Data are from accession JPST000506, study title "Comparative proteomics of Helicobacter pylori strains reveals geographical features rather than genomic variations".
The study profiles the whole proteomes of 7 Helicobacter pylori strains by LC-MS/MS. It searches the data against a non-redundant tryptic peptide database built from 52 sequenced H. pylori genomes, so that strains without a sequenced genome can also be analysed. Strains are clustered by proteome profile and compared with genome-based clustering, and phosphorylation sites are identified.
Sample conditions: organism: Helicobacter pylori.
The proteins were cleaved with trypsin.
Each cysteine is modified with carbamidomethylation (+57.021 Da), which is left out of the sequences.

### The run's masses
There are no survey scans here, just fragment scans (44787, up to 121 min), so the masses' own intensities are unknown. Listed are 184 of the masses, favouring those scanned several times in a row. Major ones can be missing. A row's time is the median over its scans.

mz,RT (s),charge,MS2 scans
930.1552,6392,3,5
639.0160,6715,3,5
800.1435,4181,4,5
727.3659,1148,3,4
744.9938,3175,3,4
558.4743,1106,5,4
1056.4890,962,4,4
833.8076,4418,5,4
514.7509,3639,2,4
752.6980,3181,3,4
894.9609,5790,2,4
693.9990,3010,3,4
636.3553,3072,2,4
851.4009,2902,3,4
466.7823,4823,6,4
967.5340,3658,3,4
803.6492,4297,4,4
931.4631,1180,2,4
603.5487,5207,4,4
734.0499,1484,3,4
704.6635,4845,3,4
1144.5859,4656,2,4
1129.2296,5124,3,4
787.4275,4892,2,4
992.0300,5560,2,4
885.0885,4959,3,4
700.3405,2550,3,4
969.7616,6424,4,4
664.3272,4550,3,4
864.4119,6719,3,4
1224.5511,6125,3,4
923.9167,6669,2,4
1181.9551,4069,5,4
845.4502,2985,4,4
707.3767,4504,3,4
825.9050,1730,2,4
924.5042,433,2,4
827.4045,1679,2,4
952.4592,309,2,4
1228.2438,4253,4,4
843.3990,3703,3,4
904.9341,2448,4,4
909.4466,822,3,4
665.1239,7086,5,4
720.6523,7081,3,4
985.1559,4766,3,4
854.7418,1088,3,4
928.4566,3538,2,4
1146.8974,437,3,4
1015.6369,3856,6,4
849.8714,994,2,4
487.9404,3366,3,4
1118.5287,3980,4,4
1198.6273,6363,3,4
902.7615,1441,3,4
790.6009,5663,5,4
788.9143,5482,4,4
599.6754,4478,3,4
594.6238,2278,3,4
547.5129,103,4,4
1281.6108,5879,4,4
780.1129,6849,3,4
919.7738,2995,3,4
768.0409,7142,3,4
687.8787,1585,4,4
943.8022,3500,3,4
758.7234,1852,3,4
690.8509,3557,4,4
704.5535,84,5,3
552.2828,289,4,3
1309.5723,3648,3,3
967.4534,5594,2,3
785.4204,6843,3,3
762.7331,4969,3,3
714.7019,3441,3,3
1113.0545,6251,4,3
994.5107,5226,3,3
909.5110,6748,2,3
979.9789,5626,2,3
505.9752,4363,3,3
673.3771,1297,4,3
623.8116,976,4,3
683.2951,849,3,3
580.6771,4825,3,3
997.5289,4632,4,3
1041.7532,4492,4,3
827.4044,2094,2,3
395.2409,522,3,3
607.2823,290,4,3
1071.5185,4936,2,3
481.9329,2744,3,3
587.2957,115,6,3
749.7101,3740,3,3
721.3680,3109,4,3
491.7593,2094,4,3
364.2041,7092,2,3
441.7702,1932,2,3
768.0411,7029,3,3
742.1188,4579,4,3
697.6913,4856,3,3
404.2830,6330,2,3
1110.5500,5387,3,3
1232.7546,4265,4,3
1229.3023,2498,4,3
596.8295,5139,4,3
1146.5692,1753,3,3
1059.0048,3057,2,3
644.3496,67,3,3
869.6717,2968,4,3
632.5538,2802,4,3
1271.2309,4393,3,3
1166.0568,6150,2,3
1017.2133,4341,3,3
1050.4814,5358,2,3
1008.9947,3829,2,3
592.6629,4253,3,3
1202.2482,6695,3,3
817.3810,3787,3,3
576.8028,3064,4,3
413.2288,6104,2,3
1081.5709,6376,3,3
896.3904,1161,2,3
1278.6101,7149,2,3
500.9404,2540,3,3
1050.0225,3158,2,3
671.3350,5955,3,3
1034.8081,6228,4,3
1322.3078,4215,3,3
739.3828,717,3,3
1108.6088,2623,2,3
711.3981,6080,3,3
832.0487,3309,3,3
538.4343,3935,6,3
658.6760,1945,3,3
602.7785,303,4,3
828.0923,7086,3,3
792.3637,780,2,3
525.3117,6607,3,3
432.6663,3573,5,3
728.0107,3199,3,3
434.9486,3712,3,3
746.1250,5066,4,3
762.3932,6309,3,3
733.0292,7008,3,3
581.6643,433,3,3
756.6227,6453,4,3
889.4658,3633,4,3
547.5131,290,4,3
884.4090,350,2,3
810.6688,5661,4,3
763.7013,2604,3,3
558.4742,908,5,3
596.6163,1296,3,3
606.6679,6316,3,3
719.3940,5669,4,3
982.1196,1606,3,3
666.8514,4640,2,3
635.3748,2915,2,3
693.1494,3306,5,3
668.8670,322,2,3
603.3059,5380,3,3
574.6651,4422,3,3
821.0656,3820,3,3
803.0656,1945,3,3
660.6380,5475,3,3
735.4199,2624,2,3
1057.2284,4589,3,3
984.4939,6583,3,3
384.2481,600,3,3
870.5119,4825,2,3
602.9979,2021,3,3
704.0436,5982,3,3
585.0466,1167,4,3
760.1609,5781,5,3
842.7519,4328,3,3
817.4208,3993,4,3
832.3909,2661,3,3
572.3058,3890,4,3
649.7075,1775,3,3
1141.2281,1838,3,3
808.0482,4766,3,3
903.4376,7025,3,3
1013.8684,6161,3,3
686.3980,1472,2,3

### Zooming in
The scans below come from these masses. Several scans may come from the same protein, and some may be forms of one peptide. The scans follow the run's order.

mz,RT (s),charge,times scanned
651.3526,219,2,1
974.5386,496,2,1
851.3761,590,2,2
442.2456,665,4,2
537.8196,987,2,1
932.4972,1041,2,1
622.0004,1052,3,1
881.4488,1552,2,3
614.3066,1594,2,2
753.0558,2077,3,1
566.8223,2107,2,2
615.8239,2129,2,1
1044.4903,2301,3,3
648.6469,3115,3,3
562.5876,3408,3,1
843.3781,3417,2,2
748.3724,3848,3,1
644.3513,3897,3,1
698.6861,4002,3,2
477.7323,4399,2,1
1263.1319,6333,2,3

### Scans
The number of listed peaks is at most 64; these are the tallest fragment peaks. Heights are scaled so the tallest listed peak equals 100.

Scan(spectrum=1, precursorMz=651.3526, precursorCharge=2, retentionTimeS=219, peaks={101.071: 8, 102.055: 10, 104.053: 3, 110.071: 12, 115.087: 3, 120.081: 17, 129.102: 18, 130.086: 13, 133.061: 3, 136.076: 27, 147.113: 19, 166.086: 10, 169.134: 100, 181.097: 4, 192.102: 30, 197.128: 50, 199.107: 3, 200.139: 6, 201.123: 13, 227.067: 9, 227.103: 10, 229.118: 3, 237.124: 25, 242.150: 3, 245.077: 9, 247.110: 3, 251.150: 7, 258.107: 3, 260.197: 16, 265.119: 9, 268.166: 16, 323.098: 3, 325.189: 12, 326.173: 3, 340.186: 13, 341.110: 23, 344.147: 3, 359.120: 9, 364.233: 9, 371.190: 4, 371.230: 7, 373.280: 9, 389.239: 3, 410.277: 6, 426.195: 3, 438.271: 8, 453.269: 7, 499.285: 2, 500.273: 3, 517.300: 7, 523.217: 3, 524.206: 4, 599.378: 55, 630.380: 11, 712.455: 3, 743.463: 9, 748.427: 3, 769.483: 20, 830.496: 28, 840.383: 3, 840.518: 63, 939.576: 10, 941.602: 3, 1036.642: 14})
Peak identities: Imm-Q 101.071, a1 102.055, y1-H2O 129.102, y1-NH3 130.086, y1 147.113, b2-H2O 227.067, b2 245.077, y2 260.197, b3-H2O 341.110, b3 359.120, int(LQE) 371.190, y3-H2O 371.230, y3 389.239, y4-H2O 499.285, y4-NH3 500.273, y4 517.300, y5 630.380, y6 743.463, y7 830.496
Potential peptides: {"EDNLSLLQELK": "99%"}
From: Orotidine 5'-phosphate decarboxylase (pyrF, A0ABD7CAT5)

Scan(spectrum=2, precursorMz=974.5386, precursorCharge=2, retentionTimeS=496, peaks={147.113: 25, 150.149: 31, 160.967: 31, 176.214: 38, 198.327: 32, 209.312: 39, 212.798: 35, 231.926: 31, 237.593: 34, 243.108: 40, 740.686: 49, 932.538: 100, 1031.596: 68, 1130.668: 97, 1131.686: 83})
Peak identities: y1 147.113, b2 243.108, y8 932.538, y9 1031.596, y10 1130.668, y10 13C 1131.686
Potential peptides: {"QNLSDFIVVGRPIYQAK": "90%"}
From: Orotidine 5'-phosphate decarboxylase (pyrF, A0ABD7CAT5)

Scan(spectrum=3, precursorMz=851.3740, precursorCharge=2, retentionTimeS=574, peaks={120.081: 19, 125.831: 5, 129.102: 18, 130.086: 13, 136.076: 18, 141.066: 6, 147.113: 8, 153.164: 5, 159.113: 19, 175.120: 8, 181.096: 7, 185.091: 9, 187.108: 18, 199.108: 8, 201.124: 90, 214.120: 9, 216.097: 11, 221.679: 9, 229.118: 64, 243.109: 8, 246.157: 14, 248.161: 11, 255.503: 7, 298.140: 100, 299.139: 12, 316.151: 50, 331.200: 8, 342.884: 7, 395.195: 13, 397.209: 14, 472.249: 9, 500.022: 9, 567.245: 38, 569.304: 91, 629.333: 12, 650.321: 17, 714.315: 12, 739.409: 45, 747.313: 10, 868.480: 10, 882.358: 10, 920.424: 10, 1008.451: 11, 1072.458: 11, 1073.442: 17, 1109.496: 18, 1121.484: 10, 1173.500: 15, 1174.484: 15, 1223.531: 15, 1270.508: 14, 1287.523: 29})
Peak identities: Imm-F 120.081, y1-H2O 129.102, y1-NH3 130.086, y1 147.113, int(SV-CO) 159.113, int(SV) 187.108, a2 201.124, int(VN) 214.120, int(NT) 216.097, b2 229.118, y2 248.161, b3-H2O 298.140, b3-H2O 13C 299.139, b3 316.151, y3-CH4SO 331.200, y3 395.195, b4-H2O 397.209, y5 567.245, y6-CH4SO 650.321, y6 714.315, y9-CH4SO 1008.451, y9 1072.458, y10-CH4SO 1109.496, y10 1173.500, y10 13C 1174.484, y11-CH4SO 1223.531, y11-NH3 1270.508, y11 1287.523
Potential peptides: {"DLSVNTGDWFGDM(ox)TK": "99%"}
From: a variant or close relative of Fumarate reductase iron-sulfur subunit (frdB, A0A0B2EXE0)

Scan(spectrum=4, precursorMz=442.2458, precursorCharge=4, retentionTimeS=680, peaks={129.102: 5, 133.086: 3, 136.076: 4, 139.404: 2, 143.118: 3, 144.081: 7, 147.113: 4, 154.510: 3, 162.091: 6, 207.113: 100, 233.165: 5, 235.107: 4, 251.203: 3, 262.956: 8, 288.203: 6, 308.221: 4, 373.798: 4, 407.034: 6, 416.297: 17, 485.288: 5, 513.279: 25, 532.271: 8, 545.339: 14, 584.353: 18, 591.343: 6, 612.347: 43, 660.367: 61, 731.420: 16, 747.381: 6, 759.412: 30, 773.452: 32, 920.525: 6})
Peak identities: y1-H2O 129.102, y1 147.113, a2 207.113, b2 235.107, y3 416.297, y4 545.339, y5 660.367, b7 747.381, y6 773.452, y7 920.525
Potential peptides: {"SFIRDGAVFLDEIRK": "99%"}
From: Orotidine 5'-phosphate decarboxylase (pyrF, A0ABD7CAT5)

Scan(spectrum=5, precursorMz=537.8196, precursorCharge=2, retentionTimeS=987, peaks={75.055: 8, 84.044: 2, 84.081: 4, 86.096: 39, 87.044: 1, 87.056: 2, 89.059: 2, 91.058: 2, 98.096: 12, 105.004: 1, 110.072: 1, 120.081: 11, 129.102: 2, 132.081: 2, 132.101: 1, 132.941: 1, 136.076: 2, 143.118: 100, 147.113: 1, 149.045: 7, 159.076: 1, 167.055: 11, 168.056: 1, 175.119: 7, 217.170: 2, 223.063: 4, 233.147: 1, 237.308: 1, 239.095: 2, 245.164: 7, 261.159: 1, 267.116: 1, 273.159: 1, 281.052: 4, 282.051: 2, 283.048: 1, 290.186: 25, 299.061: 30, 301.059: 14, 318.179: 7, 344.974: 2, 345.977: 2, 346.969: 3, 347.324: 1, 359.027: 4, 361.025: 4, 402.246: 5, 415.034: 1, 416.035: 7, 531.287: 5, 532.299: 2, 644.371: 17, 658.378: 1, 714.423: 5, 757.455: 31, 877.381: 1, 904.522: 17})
Peak identities: Imm-L/I 86.096, Imm-F 120.081, y1 175.119, a3 290.186, b3 318.179, b5 532.299, y7 757.455
Potential peptides: {"GFLTLTPGIR": "85%"}
From: a variant or close relative of Orotidine 5'-phosphate decarboxylase (pyrF, A0ABD7CAT5)

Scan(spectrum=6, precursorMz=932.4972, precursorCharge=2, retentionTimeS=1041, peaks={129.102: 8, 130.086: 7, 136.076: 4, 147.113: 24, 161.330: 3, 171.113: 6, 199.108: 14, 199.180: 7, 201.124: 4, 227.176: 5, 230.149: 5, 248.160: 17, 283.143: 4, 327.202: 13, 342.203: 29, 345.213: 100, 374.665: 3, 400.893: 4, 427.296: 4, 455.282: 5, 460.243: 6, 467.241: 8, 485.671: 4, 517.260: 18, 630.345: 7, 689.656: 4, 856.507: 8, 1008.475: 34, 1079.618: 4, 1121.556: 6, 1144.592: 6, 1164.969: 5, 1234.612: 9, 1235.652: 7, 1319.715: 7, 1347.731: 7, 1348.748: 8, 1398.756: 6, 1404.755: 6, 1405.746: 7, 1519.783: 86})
Peak identities: y1-H2O 129.102, y1-NH3 130.086, Imm-Y 136.076, y1 147.113, int(LG) 171.113, int(PT) 199.108, int(LL-CO) 199.180, int(LL) 227.176, y2-H2O 230.149, y2 248.160, a2 283.143, y3-H2O 327.202, int(DLL) 342.203, y3 345.213, int(DLLL) 455.282, y4 460.243, b3 467.241, y5 517.260, y6 630.345, y8 856.507, b8 1008.475, b9 1121.556, b11 1347.731, b11 13C 1348.748, b12 1404.755, b12 13C 1405.746, b13 1519.783
Potential peptides: {"YFRPTEVDLLLGDPTK": "99%"}
From: GDP-mannose 4,6-dehydratase (gmd, O24885)

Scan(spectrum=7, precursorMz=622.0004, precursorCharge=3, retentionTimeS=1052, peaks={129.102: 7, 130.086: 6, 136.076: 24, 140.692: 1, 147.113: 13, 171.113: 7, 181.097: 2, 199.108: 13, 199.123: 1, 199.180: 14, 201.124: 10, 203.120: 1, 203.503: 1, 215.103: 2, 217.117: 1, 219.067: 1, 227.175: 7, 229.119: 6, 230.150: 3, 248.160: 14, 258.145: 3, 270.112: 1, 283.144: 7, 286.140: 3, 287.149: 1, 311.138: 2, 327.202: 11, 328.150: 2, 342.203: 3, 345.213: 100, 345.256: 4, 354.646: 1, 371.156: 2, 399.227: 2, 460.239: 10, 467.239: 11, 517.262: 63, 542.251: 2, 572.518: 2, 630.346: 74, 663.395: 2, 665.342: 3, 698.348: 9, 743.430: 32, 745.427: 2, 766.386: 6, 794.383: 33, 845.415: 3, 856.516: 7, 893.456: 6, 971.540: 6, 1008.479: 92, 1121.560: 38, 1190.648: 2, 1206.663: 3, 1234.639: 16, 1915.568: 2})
The same neutral mass as scan 6, in a different charge state and at about the same time. The peaks in common include scan 6's b9, y1, y2, y3, y4, y5, y6 and y8.
Peak identities: y1-H2O 129.102, y1-NH3 130.086, Imm-Y 136.076, y1 147.113, int(LG) 171.113, int(PT-H2O) 181.097, int(PT) 199.108, int(LL-CO) 199.180, int(EV-CO) 201.124, int(VD) 215.103, int(LL) 227.175, int(EV) 229.119, y2-H2O 230.150, y2 248.160, int(GDP) 270.112, a2 283.144, int(LGD) 286.140, b2 311.138, y3-H2O 327.202, int(PTE) 328.150, int(DLL) 342.203, y3 345.213, int(GDPT) 371.156, int(LLGD) 399.227, y4 460.239, b3 467.239, y5 517.262, int(PTEVD) 542.251, y6 630.346, b5 665.342, y7 743.430, a6 766.386, b6 794.383, y8 856.516, b7 893.456, y9 971.540, b8 1008.479, b9 1121.560, a10 1206.663, b10 1234.639
Potential peptides: {"YFRPTEVDLLLGDPTK": "99%"}
From: GDP-mannose 4,6-dehydratase (gmd, O24885)

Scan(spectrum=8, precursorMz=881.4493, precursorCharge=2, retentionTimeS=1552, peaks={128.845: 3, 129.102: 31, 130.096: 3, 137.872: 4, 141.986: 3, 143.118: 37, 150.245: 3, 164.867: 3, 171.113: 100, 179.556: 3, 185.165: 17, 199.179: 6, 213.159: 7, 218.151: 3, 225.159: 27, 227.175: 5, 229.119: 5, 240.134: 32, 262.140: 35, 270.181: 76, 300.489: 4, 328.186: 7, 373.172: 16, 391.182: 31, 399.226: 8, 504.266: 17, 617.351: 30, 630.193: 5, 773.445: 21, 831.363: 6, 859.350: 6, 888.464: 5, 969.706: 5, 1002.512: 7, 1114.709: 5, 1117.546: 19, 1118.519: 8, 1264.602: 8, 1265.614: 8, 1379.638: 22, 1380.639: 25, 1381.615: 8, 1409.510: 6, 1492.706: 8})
Peak identities: a2 143.118, b2 171.113, int(VL-CO) 185.165, int(LI-CO) 199.179, int(VL) 213.159, int(LI) 227.175, int(LD) 229.119, y2 262.140, b3 270.181, int(VLD) 328.186, y3-H2O 373.172, y3 391.182, int(AVLD) 399.226, y4 504.266, y5 617.351, y7 773.445, y8 888.464, y9 1002.512, y10 1117.546, y11 1264.602, y11 13C 1265.614, y12 1379.638, y12 13C 1380.639, y13 1492.706
Potential peptides: {"VAVLDFDNDGVLIEKD": "99%"}
From: Homoserine kinase (thrB, O25690)

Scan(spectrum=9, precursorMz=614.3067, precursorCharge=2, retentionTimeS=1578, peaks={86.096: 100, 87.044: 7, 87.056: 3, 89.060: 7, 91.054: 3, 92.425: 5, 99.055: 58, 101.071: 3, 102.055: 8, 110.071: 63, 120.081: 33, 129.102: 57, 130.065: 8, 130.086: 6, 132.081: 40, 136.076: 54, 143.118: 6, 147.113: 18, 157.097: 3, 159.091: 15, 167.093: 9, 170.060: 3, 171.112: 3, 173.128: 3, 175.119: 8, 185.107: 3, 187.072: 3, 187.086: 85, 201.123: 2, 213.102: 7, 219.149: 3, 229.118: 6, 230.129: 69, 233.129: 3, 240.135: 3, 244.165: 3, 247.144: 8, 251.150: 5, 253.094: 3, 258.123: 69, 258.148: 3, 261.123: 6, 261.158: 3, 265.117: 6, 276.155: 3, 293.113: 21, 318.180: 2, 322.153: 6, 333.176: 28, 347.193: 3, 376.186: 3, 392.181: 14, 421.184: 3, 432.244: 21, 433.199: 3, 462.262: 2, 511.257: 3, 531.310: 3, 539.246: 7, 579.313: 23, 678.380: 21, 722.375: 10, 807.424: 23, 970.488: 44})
Peak identities: Imm-E 102.055, Imm-F 120.081, y1-H2O 129.102, y1-NH3 130.086, Imm-Y 136.076, y1 147.113, int(VG) 157.097, Imm-W 159.091, int(GE) 187.072, int(EV-CO) 201.123, int(VF-CO) 219.149, int(EV) 229.118, a2 230.129, int(VF) 247.144, b2 258.123, y2-H2O 258.148, int(YE-CO) 265.117, y2 276.155, int(YE) 293.113, y3 333.176, int(EVF) 376.186, int(YEV) 392.181, b3 421.184, y4 432.244, int(YEVF) 539.246, y5 579.313, y6 678.380, y7 807.424, y8 970.488
Potential peptides: {"AWYEVFVGEK": "99%"}
From: Isocitrate dehydrogenase [NADP] (icd, P56063)

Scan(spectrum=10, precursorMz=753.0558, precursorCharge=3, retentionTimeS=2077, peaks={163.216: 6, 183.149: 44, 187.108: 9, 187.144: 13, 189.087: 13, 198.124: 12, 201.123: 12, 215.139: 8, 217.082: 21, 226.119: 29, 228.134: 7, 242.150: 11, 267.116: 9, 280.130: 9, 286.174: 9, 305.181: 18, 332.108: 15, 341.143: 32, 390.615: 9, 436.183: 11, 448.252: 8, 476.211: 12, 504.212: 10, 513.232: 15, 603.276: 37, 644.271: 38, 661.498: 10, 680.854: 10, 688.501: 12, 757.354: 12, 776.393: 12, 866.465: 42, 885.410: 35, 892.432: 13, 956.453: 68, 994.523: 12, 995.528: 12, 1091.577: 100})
Peak identities: y2-NH3 187.108, int(PQ-CO) 198.124, int(PQ) 226.119, int(LQ) 242.150, y6-NH3²⁺ 286.174, y3 305.181, int(PQD) 341.143, int(PQDY) 504.212, b4 513.232, int(PQDYV) 603.276, b5 644.271, b6 757.354, y8 866.465, b7 885.410, b8 956.453, y9 994.523, y9 13C 995.528, y10 1091.577
Potential peptides: {"MMHLMLQAPIPQDYVIATGK": "90%"}
From: GDP-mannose 4,6-dehydratase (gmd, O24885)

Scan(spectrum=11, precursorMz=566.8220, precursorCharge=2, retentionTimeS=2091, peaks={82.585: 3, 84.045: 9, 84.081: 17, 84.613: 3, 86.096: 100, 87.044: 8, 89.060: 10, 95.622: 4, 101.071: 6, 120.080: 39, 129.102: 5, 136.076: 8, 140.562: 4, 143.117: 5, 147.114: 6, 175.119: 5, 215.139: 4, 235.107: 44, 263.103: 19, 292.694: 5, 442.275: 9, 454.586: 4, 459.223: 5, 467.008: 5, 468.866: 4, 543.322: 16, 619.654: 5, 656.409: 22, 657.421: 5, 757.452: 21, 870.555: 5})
Peak identities: Imm-L/I 86.096, Imm-F 120.080, y1 175.119, int(LT) 215.139, a2 235.107, b2 263.103, y4 442.275, b4-H2O 459.223, y5 543.322, y6 656.409, y6 13C 657.421, y7 757.452, y8 870.555
Potential peptides: {"DFLTLTPGIR": "99%"}
From: Orotidine 5'-phosphate decarboxylase (pyrF, A0ABD7CAT5)

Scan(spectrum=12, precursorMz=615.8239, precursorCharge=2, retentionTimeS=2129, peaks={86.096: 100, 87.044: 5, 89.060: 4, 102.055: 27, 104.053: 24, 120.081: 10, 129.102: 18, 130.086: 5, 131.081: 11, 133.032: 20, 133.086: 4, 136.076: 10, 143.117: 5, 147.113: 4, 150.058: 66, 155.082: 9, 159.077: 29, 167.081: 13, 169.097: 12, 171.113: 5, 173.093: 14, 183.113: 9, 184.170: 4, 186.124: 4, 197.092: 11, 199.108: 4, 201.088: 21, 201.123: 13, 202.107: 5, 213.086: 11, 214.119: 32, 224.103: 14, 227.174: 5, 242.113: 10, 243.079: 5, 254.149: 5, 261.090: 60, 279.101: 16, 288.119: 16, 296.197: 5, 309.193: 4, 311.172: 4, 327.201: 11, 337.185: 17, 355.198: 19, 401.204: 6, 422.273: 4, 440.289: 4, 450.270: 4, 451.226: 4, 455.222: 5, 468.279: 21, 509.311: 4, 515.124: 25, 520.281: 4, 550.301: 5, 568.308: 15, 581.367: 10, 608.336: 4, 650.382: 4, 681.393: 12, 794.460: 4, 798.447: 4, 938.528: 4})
Peak identities: Imm-L/I 86.096, Imm-E 102.055, Imm-M 104.053, int(SA-CO) 131.081, y1 150.058, int(PG) 155.082, int(SA) 159.077, int(AE-CO) 173.093, int(SI-H2O) 183.113, a2 186.124, b2-NH3 197.092, int(AE) 201.088, int(SI) 201.123, b2 214.119, int(PGS-H2O) 224.103, int(II) 227.174, int(PGS) 242.113, y2-H2O 261.090, y2 279.101, int(SAE) 288.119, b3 311.172, int(PGSI) 355.198, int(LSAE) 401.204, b5 455.222, int(PGSII) 468.279, b6-H2O 550.301, b6 568.308, int(PGSIIL) 581.367, b7 681.393
Potential peptides: {"VNPGSIILSAEM": "99%"}
From: Isocitrate dehydrogenase [NADP] (icd, P56063)

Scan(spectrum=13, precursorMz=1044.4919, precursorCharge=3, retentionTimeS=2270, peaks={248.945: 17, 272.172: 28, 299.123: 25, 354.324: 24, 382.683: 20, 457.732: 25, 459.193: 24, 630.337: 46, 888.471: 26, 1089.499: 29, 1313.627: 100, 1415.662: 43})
Peak identities: y2 272.172, y5 630.337, y11 1313.627
Potential peptides: {"FYQASTSELYGEVLETPQNENTPFNPR": "60%"}
From: GDP-mannose 4,6-dehydratase (gmd, O24885), if the peptide is right

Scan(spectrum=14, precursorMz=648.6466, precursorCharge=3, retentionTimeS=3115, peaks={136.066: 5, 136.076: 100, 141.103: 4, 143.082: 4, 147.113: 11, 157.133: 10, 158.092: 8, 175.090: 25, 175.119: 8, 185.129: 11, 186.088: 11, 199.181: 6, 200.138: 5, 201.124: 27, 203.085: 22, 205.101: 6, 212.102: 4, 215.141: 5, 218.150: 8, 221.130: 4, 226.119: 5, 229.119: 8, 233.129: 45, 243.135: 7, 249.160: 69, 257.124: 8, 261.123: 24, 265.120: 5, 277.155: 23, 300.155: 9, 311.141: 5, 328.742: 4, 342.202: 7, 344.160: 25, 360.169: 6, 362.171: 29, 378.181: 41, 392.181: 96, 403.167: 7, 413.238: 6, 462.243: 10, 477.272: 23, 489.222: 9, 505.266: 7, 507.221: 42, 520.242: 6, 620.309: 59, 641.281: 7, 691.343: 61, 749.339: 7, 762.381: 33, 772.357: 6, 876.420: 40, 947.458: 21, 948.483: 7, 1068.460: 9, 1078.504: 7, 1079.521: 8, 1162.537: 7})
Peak identities: Imm-Y 136.076, int(AA) 143.082, y1 147.113, int(AL-CO) 157.133, int(AN-CO) 158.092, int(MA-CO) 175.090, int(AL) 185.129, int(AN) 186.088, y2-H2O 200.138, y2-NH3 201.124, int(MA) 203.085, int(LE-CO) 215.141, y2 218.150, int(DI) 229.119, int(PY-CO) 233.129, int(LE) 243.135, a2 249.160, int(ANA) 257.124, int(PY) 261.123, int(YT) 265.120, b2 277.155, int(PYT-H2O) 344.160, y3-H2O 360.169, int(PYT) 362.171, y3 378.181, b3 392.181, int(LEC) 403.167, a4 477.272, b4 505.266, y4 507.221, y5 620.309, y6 691.343, y7 762.381, y8 876.420, y9 947.458, y10 1078.504, y10 13C 1079.521
Potential peptides: {"LYDIPYTMANAALECAK": "99%"}
From: Orotidine 5'-phosphate decarboxylase (pyrF, A0ABD7CAT5)

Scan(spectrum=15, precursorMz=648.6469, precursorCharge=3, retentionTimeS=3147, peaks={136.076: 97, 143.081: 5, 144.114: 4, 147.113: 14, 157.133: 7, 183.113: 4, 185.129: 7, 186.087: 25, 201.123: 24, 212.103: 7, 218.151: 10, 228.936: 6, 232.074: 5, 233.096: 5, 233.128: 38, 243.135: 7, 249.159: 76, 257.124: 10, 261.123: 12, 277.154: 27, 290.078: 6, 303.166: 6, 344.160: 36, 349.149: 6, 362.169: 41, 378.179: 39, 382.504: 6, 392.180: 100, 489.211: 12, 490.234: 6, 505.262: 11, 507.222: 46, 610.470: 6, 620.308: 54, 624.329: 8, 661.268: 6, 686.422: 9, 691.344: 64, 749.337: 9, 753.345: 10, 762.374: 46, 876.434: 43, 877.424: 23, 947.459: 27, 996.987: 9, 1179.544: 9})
The same precursor as scan 14. Recurring here: scan 14's y1, y2, y3, y4, y5, y6, y7 and y9.
Peak identities: Imm-Y 136.076, int(AA) 143.081, y1 147.113, int(AL-CO) 157.133, int(AL) 185.129, int(AN) 186.087, y2-NH3 201.123, y2 218.151, int(CA) 232.074, int(TM) 233.096, int(PY-CO) 233.128, int(LE) 243.135, a2 249.159, int(ANA) 257.124, int(PY) 261.123, b2 277.154, int(EC) 290.078, int(PYT-H2O) 344.160, int(PYT) 362.169, y3 378.179, b3 392.180, y4-H2O 489.211, b4 505.262, y4 507.222, y5 620.308, y6 691.344, y7 762.374, y9 947.459, y11 1179.544
Potential peptides: {"LYDIPYTMANAALECAK": "99%"}
From: Orotidine 5'-phosphate decarboxylase (pyrF, A0ABD7CAT5)

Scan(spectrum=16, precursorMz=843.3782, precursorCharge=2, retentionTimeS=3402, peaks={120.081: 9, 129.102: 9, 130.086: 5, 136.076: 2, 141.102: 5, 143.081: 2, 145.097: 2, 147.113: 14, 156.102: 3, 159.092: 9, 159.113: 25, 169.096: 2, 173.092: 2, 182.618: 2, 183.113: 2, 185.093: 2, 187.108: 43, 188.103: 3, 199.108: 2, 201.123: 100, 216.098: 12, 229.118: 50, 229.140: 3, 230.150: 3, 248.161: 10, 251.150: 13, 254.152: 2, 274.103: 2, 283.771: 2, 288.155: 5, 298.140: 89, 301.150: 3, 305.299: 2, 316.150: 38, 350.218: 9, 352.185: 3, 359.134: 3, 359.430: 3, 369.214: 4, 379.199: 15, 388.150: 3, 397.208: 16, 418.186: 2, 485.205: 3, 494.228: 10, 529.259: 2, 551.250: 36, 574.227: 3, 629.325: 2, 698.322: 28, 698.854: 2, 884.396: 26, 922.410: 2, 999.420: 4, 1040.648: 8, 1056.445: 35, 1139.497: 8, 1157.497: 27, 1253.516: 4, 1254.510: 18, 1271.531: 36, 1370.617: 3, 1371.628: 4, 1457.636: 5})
Against scan 3, this peptide measures about 15.99 Da lighter. Recurring here: scan 3's b2, b3, y1 and y2. Moved by the same mass: that scan's y3 to 379.199, y5 to 551.250, y6 to 698.322, y9 to 1056.445, y10 to 1157.497.
Peak identities: Imm-F 120.081, y1-H2O 129.102, y1-NH3 130.086, y1 147.113, Imm-W 159.092, int(SV-CO) 159.113, int(SV-H2O) 169.096, int(SV) 187.108, int(NT-CO) 188.103, a2 201.123, int(NT) 216.098, b2 229.118, y2-H2O 230.150, y2 248.161, int(TGD) 274.103, a3 288.155, b3-H2O 298.140, int(SVN) 301.150, b3 316.150, int(GDW) 359.134, y3 379.199, int(NTGD) 388.150, b4-H2O 397.208, y4 494.228, b5 529.259, y5 551.250, y6 698.322, y7 884.396, y8 999.420, y9 1056.445, y10 1157.497, y11-H2O 1253.516, y11-NH3 1254.510, y11 1271.531, y12 1370.617, y12 13C 1371.628, y13 1457.636
Potential peptides: {"DLSVNTGDWFGDMTK": "99%"}
From: a variant or close relative of Fumarate reductase iron-sulfur subunit (frdB, A0A0B2EXE0)

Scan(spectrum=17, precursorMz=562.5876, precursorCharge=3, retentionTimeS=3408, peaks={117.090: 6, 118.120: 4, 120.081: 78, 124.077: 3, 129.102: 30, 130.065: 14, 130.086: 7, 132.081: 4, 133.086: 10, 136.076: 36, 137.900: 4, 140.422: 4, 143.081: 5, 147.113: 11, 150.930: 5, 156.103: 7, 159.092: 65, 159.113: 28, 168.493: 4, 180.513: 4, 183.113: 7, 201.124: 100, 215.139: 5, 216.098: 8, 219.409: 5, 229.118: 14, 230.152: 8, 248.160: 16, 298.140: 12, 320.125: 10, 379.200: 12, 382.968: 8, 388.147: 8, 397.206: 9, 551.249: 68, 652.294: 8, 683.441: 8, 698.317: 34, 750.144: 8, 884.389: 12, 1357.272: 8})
The same neutral mass as scan 16, at another charge and at about the same time. Recurring here: scan 16's b2, y1, y2, y3, y5, y6 and y7.
Peak identities: Imm-F 120.081, y1-H2O 129.102, y1-NH3 130.086, y1 147.113, Imm-W 159.092, a2 201.124, int(NT) 216.098, b2 229.118, y2-H2O 230.152, y2 248.160, b3-H2O 298.140, int(FGD) 320.125, y3 379.200, int(NTGD) 388.147, b4-H2O 397.206, y5 551.249, y6 698.317, y7 884.389
Potential peptides: {"DLSVNTGDWFGDMTK": "99%"}
From: a variant or close relative of Fumarate reductase iron-sulfur subunit (frdB, A0A0B2EXE0)

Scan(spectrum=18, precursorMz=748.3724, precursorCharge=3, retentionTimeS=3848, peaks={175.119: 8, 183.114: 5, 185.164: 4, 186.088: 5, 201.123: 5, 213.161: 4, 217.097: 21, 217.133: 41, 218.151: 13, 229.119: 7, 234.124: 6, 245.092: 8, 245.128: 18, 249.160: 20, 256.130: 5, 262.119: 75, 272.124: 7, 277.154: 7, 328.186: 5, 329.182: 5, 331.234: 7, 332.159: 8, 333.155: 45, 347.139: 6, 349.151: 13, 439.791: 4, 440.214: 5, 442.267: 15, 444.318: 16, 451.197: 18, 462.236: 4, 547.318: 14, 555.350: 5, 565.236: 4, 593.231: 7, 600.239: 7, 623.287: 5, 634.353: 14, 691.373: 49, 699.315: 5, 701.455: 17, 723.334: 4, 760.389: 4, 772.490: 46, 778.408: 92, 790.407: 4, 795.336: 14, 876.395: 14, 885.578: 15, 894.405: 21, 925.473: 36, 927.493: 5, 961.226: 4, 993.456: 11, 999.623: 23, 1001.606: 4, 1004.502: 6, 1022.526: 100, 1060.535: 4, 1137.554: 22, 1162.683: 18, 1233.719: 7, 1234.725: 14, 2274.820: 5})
Peak identities: y1 175.119, int(VL-CO) 185.164, int(LD-CO) 201.123, int(VL) 213.161, int(PF-CO) 217.133, int(LD) 229.119, int(PF) 245.128, a2 249.160, int(VGD) 272.124, b2 277.154, int(VLD) 328.186, int(PFS) 332.159, int(SCV) 347.139, y5 547.318, b5 623.287, y6 634.353, y7 691.373, y8-H2O 760.389, y8 778.408, b7 795.336, b8-H2O 876.395, b8 894.405, y9 925.473, y10 1022.526, y11 1137.554
Potential peptides: {"LYSCVGDVVLDPFSGSGTTLR": "99%"}
From: Methyltransferase (B0X41_07375, A0A083YFW0)

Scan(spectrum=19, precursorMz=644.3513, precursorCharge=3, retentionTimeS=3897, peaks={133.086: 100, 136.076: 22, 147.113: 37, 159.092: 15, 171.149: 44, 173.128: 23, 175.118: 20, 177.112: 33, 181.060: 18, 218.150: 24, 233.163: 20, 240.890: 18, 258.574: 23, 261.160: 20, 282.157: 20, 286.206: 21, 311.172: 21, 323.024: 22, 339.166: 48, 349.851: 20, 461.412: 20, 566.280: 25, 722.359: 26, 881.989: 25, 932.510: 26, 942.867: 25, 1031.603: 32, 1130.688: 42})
Peak identities: Imm-Y 136.076, y1 147.113, y2 218.150, a3 311.172, b3 339.166, y9 1031.603
Potential peptides: {"(pyro)-QNLSDFIVVGRPIYQAK": "90%"}
From: Orotidine 5'-phosphate decarboxylase (pyrF, A0ABD7CAT5)

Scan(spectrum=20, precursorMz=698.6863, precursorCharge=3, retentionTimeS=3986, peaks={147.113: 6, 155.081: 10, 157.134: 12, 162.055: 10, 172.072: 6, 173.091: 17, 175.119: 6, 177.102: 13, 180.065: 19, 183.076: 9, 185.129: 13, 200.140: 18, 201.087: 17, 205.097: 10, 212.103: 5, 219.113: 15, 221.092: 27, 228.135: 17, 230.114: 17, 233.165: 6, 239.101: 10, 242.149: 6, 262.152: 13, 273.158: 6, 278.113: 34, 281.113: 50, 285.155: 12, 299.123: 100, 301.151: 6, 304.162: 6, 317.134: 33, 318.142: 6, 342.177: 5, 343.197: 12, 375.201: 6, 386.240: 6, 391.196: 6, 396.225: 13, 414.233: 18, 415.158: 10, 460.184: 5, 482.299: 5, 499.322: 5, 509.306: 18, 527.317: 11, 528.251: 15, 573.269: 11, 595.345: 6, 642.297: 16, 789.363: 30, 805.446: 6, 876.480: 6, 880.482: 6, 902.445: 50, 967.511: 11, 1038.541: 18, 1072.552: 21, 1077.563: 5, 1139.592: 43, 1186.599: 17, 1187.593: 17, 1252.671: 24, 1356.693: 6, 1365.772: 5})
Peak identities: a2 173.091, y1 175.119, b2-H2O 183.076, b2 201.087, y2 262.152, int(AVN) 285.155, int(AVNG) 342.177, int(NLF) 375.201, y3 391.196, b4-H2O 460.184, y4 528.251, b5-H2O 573.269, y5 642.297, y6 789.363, y7 902.445, y9 1072.552, y10 1186.599, y10 13C 1187.593, y12 1356.693
Potential peptides: {"EAYNLFAVNGILFNHESR": "99%"}
From: GDP-mannose 4,6-dehydratase (gmd, O24885)

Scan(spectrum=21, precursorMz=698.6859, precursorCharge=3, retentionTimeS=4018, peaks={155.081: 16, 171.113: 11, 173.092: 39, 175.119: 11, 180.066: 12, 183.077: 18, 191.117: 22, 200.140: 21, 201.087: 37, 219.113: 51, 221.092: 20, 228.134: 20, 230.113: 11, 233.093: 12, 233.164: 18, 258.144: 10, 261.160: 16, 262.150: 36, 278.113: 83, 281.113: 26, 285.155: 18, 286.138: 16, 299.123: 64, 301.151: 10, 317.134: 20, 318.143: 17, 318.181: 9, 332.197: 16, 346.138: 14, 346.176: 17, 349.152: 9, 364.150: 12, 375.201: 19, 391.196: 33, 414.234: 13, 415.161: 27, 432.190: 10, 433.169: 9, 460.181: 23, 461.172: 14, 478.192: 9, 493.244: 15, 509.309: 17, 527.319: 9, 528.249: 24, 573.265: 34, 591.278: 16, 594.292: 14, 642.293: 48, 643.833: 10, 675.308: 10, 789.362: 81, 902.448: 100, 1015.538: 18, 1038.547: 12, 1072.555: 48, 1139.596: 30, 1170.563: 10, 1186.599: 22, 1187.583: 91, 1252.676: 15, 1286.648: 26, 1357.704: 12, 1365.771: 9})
Same precursor as scan 20. The peaks in common include that scan's y2, y3, y4, y5, y6, y7, y9 and y10.
Peak identities: int(AV) 171.113, a2 173.092, y1 175.119, b2-H2O 183.077, int(FA-CO) 191.117, int(NL-CO) 200.140, b2 201.087, int(FA) 219.113, int(NL) 228.134, int(LF-CO) 233.164, int(LF) 261.160, y2 262.150, int(YN) 278.113, int(AVN) 285.155, int(FAV) 318.181, int(LFA) 332.197, b3-H2O 346.138, int(AYN) 349.152, b3 364.150, int(NLF) 375.201, y3 391.196, b4-H2O 460.181, b4-NH3 461.172, b4 478.192, y4 528.249, b5-H2O 573.265, b5 591.278, y5 642.293, y6 789.362, y7 902.448, y8 1015.538, y9 1072.555, y10 1186.599
Potential peptides: {"EAYNLFAVNGILFNHESR": "99%"}
From: GDP-mannose 4,6-dehydratase (gmd, O24885)

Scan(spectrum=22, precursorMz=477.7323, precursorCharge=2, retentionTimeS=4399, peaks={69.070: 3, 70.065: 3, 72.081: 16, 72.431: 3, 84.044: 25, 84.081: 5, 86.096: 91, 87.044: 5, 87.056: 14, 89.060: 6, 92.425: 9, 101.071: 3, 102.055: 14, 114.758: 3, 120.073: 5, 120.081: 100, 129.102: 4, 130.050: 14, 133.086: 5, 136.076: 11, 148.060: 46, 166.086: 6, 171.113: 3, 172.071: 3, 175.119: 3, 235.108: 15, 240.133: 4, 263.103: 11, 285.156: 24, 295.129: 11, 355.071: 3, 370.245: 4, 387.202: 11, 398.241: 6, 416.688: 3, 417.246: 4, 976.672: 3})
Peak identities: Imm-E-H2O 84.044, Imm-L/I 86.096, Imm-N 87.056, Imm-E 102.055, Imm-F 120.081, y1-H2O 130.050, y1 148.060, b2 171.113, int(GN) 172.071, int(FD-CO) 235.108, int(FD) 263.103, b3 285.156, y2 295.129, a4 370.245, b4 398.241
Potential peptides: {"LGNLFDFE": "50%", "IGNLFDFE": "50%"}
The I/L forms fit the peaks equally well.
From: Methyltransferase (B0X41_07375, A0A083YFW0)

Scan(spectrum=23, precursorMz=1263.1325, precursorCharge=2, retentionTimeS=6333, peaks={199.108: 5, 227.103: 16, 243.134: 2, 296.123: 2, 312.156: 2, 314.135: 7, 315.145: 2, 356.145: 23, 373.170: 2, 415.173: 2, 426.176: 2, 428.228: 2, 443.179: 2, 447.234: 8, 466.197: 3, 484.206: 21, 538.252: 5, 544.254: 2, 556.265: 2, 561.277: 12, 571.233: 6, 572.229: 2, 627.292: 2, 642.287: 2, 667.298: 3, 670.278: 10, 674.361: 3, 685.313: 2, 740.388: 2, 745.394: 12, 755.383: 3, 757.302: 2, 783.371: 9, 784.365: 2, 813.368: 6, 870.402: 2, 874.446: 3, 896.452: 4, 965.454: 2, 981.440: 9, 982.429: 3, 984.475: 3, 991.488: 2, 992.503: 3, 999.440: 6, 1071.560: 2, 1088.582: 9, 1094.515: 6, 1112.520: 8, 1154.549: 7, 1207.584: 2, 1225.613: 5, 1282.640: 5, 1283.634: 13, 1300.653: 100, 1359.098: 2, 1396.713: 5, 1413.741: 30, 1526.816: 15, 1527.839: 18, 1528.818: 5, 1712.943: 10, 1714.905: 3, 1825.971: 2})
Peak identities: int(PE-CO) 199.108, int(PE) 227.103, b2 243.134, int(SPE-H2O) 296.123, b3-H2O 312.156, int(SPE) 314.135, int(QW) 315.145, int(PEE) 356.145, int(NHY) 415.173, int(QWL) 428.228, int(SPEE) 443.179, y3 447.234, int(PEEQ) 484.206, b5-H2O 538.252, y4-NH3 544.254, b5 556.265, y4 561.277, int(PDTIEA) 627.292, b6-H2O 667.298, int(PEEQW) 670.278, y5 674.361, b6 685.313, y6 745.394, int(PEEQWL) 783.371, int(PEEQWL) 13C 784.365, b7 813.368, y7 874.446, b8-H2O 981.440, b8-NH3 982.429, b8 999.440, y9-NH3 1071.560, y9 1088.582, b9-H2O 1094.515, b9 1112.520, b10-H2O 1207.584, b10 1225.613, y11-H2O 1282.640, y11-NH3 1283.634, y11 1300.653, y12-NH3 1396.713, y12 1413.741, y13 1526.816, y13 13C 1527.839, y13 13C2 1528.818
Potential peptides: {"ELSPEEQWLLPDTIEAINHYK": "99%"}
From: Isocitrate dehydrogenase [NADP] (icd, P56063)

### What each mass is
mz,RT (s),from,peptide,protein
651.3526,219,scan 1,EDNLSLLQELK,pyrF
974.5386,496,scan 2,QNLSDFIVVGRPIYQAK,pyrF
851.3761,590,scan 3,DLSVNTGDWFGDM(ox)TK,a variant or close relative of frdB
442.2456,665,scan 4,SFIRDGAVFLDEIRK,pyrF
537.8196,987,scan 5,GFLTLTPGIR,a variant or close relative of pyrF
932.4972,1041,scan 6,YFRPTEVDLLLGDPTK,gmd
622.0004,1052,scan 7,YFRPTEVDLLLGDPTK,gmd
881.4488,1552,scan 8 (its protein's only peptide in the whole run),VAVLDFDNDGVLIEKD,thrB (rests on one peptide)
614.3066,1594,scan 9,AWYEVFVGEK,icd
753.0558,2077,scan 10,MMHLMLQAPIPQDYVIATGK,gmd
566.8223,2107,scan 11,DFLTLTPGIR,pyrF
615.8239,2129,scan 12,VNPGSIILSAEM,icd
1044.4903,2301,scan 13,FYQASTSELYGEVLETPQNENTPFNPR (uncertain),"gmd, if the peptide is right"
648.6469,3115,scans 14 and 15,LYDIPYTMANAALECAK,pyrF
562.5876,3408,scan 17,DLSVNTGDWFGDMTK,a variant or close relative of frdB
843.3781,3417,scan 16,DLSVNTGDWFGDMTK,a variant or close relative of frdB
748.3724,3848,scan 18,LYSCVGDVVLDPFSGSGTTLR,Methyltransferase (A0A083YFW0)
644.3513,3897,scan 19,(pyro)-QNLSDFIVVGRPIYQAK,pyrF
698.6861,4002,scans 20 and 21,EAYNLFAVNGILFNHESR,gmd
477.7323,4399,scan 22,LGNLFDFE (I or L uncertain),Methyltransferase (A0A083YFW0)
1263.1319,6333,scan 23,ELSPEEQWLLPDTIEAINHYK,icd

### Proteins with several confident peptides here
- Scans 1, 2, 4, 5, 11, 14, 15 and 19: 6 peptides of Orotidine 5'-phosphate decarboxylase (pyrF, A0ABD7CAT5) or of its close relatives.
- Scans 6, 7, 10, 20 and 21: 3 peptides of GDP-mannose 4,6-dehydratase (gmd, O24885). These scans cover residues 175-192, 238-257 and 320-335 of its 381 residues. Scan 13 may belong here too.
- Scans 9, 12 and 23: 3 peptides of Isocitrate dehydrogenase [NADP] (icd, P56063). These scans cover residues 67-76, 86-106 and 360-371 of its 425 residues.
- Scans 18 and 22: 2 peptides of Methyltransferase (B0X41_07375, A0A083YFW0). These scans cover residues 234-254 and 280-287 of its 287 residues.